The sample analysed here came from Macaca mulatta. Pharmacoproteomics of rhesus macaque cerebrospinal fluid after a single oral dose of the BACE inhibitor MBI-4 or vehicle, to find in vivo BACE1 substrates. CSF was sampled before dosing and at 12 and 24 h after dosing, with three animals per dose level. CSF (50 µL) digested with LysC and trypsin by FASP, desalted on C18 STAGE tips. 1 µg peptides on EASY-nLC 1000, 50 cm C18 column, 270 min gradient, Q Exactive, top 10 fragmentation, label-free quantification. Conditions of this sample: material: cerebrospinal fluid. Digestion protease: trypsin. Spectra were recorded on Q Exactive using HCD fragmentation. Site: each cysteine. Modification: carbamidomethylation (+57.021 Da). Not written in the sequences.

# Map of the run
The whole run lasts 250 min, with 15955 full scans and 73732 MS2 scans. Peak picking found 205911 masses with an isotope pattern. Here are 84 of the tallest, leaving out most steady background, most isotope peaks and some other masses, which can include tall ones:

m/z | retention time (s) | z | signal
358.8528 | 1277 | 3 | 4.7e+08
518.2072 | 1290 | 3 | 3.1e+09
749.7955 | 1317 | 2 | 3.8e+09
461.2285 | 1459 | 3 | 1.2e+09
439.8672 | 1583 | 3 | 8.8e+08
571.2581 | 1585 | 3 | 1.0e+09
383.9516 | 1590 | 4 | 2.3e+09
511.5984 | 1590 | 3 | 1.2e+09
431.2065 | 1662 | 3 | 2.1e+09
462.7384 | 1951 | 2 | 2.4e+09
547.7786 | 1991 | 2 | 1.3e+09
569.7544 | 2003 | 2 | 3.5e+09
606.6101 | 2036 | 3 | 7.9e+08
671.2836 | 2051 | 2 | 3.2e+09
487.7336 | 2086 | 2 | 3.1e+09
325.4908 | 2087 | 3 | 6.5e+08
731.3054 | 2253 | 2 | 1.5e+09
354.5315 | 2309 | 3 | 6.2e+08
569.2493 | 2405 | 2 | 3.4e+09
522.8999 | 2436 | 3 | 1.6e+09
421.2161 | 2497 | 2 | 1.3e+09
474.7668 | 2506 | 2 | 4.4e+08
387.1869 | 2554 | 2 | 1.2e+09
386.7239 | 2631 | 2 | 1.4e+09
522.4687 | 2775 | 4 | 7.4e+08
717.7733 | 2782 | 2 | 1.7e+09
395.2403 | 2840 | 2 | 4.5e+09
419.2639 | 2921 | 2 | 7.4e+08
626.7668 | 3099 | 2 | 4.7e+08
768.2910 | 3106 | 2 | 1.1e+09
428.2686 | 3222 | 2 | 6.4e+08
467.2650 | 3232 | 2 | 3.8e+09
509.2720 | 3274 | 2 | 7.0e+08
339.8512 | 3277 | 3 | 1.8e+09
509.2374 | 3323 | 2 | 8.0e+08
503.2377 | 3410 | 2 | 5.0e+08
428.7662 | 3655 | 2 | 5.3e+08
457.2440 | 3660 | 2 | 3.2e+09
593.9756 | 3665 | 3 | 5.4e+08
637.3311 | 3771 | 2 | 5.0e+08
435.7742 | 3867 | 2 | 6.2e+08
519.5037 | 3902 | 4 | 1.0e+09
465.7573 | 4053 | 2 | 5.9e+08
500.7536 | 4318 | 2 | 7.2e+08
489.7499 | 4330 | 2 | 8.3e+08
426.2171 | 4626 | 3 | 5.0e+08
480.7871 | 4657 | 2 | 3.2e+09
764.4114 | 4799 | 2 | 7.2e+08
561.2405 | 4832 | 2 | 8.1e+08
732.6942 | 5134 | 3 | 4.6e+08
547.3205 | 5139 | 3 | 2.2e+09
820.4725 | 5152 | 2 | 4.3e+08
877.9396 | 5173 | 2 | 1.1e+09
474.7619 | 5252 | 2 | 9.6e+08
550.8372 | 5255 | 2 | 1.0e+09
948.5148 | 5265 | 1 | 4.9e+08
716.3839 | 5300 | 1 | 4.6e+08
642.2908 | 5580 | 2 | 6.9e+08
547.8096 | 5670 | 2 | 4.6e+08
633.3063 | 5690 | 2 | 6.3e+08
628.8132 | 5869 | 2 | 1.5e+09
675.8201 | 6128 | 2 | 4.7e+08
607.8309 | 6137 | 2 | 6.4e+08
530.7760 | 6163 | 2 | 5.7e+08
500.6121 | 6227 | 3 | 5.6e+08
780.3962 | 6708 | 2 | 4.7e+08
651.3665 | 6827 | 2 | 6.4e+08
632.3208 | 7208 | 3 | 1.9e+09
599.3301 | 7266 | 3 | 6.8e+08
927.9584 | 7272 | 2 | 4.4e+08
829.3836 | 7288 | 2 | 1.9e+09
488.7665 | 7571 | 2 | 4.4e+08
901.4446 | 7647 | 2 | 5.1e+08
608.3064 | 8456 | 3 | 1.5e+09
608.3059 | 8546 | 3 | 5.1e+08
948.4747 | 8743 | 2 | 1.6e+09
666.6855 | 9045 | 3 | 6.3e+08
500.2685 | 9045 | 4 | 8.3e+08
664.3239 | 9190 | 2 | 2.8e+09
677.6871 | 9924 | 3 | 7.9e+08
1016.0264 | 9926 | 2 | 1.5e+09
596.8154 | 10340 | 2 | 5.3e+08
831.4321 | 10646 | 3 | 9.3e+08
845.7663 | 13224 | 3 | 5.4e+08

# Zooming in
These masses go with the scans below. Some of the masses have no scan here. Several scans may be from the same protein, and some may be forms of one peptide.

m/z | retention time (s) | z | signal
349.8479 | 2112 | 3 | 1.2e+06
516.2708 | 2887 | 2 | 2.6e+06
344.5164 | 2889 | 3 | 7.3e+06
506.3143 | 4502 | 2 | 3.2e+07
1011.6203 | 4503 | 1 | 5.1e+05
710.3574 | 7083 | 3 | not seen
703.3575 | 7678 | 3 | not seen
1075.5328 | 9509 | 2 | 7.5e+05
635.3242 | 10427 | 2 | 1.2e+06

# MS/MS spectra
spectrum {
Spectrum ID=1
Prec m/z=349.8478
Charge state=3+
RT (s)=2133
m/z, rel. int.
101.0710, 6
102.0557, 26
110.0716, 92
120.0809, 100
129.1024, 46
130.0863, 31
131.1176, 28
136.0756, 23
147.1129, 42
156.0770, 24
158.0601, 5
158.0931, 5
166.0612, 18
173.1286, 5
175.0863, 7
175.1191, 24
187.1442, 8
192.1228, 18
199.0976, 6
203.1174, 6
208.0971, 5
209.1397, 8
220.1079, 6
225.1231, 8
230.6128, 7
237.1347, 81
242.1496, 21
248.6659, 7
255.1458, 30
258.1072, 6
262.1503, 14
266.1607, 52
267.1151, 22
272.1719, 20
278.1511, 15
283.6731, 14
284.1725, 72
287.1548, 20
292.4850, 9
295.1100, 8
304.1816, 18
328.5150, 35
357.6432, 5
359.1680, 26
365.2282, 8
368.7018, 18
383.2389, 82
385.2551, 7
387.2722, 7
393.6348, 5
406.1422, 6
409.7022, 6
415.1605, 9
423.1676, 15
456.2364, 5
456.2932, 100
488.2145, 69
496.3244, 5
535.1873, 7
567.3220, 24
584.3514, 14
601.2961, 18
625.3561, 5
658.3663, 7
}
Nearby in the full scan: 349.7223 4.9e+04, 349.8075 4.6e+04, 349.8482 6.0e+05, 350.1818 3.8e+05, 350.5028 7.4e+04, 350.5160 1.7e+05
Peak labels: y1 +K 147.1129 | y2 +H 284.1725 | y3 +V 383.2389 | y3(2+) 192.1228 | y4 +I 496.3244 | y4(2+) 248.6659 | y5 +E 625.3561 | b2 +M[Oxidation]F 295.1100 | b3 +Q 423.1676 | y1-H2O 129.1024 | y1-NH3 130.0863 | y2-H2O 266.1607 | y3-H2O 365.2282 | y5-H2O(2+) 304.1816 | y6-NH3(2+) 368.7018 | b3-CH4SO 359.1680 | b3-NH3 406.1422 | b4-CH4SO 488.2145 | b4-NH3 535.1873 | b5-CH4SO 601.2961 | a2 267.1151 | precursor-CH4SO(3+) 328.5150 | Imm-Q 101.0710 | Imm-E 102.0557 | Imm-H 110.0716 | Imm-F 120.0809
Candidates:
#1 M[Oxidation]FQEIVHK (confidence 99%)

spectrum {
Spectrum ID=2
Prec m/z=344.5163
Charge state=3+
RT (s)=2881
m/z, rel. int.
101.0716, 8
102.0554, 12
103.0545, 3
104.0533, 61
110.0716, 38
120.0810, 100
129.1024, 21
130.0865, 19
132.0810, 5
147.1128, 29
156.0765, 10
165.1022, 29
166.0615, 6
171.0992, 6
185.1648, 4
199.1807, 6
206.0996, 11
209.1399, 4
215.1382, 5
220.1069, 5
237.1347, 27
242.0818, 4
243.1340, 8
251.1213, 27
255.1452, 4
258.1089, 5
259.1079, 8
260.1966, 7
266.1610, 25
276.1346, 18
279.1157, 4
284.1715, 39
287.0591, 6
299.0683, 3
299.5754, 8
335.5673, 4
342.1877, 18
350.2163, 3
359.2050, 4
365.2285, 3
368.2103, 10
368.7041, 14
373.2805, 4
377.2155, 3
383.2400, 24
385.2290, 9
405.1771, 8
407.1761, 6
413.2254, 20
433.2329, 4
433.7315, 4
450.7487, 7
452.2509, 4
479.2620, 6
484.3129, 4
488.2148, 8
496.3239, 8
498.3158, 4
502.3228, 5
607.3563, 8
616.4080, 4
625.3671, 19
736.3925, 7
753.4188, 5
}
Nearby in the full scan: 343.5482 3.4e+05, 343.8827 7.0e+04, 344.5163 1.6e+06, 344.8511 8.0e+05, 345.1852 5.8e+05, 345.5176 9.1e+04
Compared with scan 1, the neutral mass is about 15.99 Da lighter. The peaks in common include scan 1's y1, y2, y3, y4 and y5. Shifted by that mass: that scan's b2 to 279.1157, b3 to 407.1761.
Peak labels: y1 +K 147.1128 | y2 +H 284.1715 | y3 +V 383.2400 | y4 +I 496.3239 | y5 +E 625.3671 | y6 +Q 753.4188 | y6(2+) 377.2155 | y7(2+) +F 450.7487 | b2 +MF 279.1157 | b3 +Q 407.1761 | y1-H2O 129.1024 | y1-NH3 130.0865 | y2-H2O 266.1610 | y3-H2O 365.2285 | y5-H2O 607.3563 | y6-NH3 736.3925 | y6-H2O(2+) 368.2103 | y6-NH3(2+) 368.7041 | a2 251.1213 | internal VH-CO 209.1399 | internal EI-CO 215.1382 | internal VH 237.1347 | internal EI 243.1340 | internal QE 258.1089 | internal FQ 276.1346 | internal IVH 350.2163 | internal FQE 405.1771 | internal EIVH 479.2620 | Imm-Q 101.0716 | Imm-E 102.0554 | Imm-M 104.0533 | Imm-H 110.0716 | Imm-F 120.0810
Candidates:
#1 MFQEIVHK (confidence 99%)

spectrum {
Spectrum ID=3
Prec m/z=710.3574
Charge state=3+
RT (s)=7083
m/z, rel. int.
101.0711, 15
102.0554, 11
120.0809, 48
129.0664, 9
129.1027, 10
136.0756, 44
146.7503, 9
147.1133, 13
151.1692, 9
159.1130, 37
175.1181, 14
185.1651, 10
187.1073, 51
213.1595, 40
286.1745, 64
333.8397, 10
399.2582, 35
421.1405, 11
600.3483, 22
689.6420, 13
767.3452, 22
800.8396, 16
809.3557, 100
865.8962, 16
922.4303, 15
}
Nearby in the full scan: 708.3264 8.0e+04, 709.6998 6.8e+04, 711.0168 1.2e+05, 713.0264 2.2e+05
Peak labels: y1 +K 147.1133 | y15(2+) 809.3557 | y16(2+) +I 865.8962 | y17(2+) +L 922.4303 | b2 +SV 187.1073 | b3 +V 286.1745 | b4 +L 399.2582 | y1-H2O 129.1027 | y15-NH3(2+) 800.8396 | a2 159.1130 | internal GA 129.0664 | internal VL-CO 185.1651 | internal VL 213.1595 | Imm-Q 101.0711 | Imm-E 102.0554
Candidates:
#1 SVVLIPLGAVDDGEHSQNEK and a sodium ion in place of a proton (+21.982 Da), position not fixed by the fragments (confidence 40%)

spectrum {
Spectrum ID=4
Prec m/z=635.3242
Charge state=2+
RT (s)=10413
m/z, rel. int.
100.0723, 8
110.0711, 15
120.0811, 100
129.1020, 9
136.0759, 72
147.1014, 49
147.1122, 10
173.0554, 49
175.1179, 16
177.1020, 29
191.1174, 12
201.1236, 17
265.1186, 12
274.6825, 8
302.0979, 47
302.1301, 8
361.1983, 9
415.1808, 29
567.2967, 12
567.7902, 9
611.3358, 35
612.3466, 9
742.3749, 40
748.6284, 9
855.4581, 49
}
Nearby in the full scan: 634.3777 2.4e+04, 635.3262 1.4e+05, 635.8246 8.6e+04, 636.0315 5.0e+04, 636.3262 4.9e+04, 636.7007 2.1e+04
Peak labels: y1 +R 175.1179 | y2 +W 361.1983 | y4 +HL 611.3358 | y5 +M 742.3749 | y6 +L 855.4581 | b1 +[Carbamyl]-E 173.0554 | b2 +E 302.0979 | b3 +I 415.1808 | Imm-H 110.0711
Candidates:
#1 [Carbamyl]-EEILMHLWR (confidence 90%)

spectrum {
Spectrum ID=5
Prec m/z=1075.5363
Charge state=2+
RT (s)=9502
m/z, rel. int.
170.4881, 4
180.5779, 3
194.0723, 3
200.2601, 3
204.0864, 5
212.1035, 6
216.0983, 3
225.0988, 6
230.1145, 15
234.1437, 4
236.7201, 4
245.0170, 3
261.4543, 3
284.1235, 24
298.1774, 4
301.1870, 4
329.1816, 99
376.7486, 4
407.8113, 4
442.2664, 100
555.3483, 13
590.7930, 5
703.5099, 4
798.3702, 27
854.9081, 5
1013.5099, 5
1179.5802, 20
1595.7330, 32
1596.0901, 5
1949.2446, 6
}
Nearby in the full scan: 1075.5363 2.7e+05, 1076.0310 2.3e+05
Peak labels: y15 1595.7330 | y15(2+) 798.3702 | y16(2+) +I 854.9081 | b2 +[Carbamyl]-SV 230.1145 | b3 +V 329.1816 | b4 +L 442.2664 | b5 +I 555.3483 | b2-H2O 212.1035 | a3 301.1870 | internal SQ 216.0983 | internal HS 225.0988
Candidates:
#1 [Carbamyl]-SVVLIPLGAVDDGEHSQNEK (confidence 40%)

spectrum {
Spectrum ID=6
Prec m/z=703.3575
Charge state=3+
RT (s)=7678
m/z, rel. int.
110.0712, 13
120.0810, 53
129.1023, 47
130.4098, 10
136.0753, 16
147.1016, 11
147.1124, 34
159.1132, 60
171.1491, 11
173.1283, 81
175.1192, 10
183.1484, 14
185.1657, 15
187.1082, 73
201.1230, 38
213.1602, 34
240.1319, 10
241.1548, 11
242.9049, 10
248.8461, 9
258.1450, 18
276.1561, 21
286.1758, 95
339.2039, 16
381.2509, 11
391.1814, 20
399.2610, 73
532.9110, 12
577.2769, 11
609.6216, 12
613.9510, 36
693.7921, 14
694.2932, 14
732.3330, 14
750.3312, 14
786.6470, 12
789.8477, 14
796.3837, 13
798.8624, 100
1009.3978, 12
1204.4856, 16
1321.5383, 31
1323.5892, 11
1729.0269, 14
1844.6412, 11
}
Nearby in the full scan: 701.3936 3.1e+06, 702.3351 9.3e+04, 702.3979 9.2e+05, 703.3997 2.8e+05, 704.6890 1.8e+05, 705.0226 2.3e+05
Peak labels: y1 +K 147.1124 | y2 +E 276.1561 | y3 +N[Deamidated] 391.1814 | y13(2+) 693.7921 | y14(2+) +L 750.3312 | y15(2+) +P 798.8624 | b2 +SV 187.1082 | b3 +V 286.1758 | b4 +L 399.2610 | y1-H2O 129.1023 | y2-H2O 258.1450 | y15-H2O(2+) 789.8477 | b4-H2O 381.2509 | a2 159.1132 | internal VL-CO 185.1657 | internal VL 213.1602 | internal PLGA 339.2039 | Imm-H 110.0712 | y13(2+) iso1 694.2932
Candidates:
#1 SVVLIPLGAVDDGEHSQN[Deamidated]EK (confidence 90%)

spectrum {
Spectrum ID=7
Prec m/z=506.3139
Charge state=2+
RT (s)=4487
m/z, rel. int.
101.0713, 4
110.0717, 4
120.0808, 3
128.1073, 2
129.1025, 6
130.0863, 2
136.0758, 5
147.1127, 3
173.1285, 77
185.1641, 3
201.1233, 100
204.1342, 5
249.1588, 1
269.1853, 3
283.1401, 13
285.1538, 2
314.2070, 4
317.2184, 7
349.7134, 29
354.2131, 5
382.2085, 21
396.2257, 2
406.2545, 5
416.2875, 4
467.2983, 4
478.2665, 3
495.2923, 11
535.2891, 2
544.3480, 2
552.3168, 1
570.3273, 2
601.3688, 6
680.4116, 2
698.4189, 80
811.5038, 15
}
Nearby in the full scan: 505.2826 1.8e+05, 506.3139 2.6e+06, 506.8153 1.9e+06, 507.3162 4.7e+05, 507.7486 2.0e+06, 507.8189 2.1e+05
Peak labels: y1 +K 147.1127 | y2 +G 204.1342 | y3 +I 317.2184 | y4 +V 416.2875 | y5 +Q 544.3480 | y6 +G 601.3688 | y7 +P 698.4189 | y7(2+) 349.7134 | y8 +I 811.5038 | y8(2+) 406.2545 | b2 +TV 201.1233 | b3 +I 314.2070 | y1-H2O 129.1025 | y1-NH3 130.0863 | a2 173.1285 | internal PGQ 283.1401 | internal GQV 285.1538 | internal PGQV 382.2085 | internal IPGQ 396.2257 | internal PGQVI 495.2923 | internal PGQVIG 552.3168 | Imm-Q 101.0713
Candidates:
#1 TVIPGQVIGK (confidence 99%)

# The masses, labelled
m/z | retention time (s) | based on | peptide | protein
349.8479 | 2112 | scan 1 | M[Oxidation]FQEIVHK | CNDP1
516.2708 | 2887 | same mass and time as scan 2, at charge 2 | MFQEIVHK | CNDP1
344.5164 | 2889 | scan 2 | MFQEIVHK | CNDP1
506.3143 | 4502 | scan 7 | TVIPGQVIGK | CNDP1
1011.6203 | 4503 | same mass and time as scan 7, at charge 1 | TVIPGQVIGK | CNDP1
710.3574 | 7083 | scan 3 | SVVLIPLGAVDDGEHSQNEK + a sodium ion in place of a proton (+21.982 Da) (site open) (only a guess) | CNDP1, if the peptide is right
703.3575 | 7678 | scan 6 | SVVLIPLGAVDDGEHSQN[Deamidated]EK | CNDP1
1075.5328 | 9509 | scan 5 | [Carbamyl]-SVVLIPLGAVDDGEHSQNEK (only a guess) | CNDP1, if the peptide is right
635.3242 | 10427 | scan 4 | [Carbamyl]-EEILMHLWR | CNDP1

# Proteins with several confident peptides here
- Scans 1, 2, 4, 6 and 7: 4 peptides of Carnosine dipeptidase 1 (CNDP1, A0A1D5RC16). These scans cover residues 340-348, 368-377 and 461-488 of its 512 residues. Scans 3 and 5 may belong here too.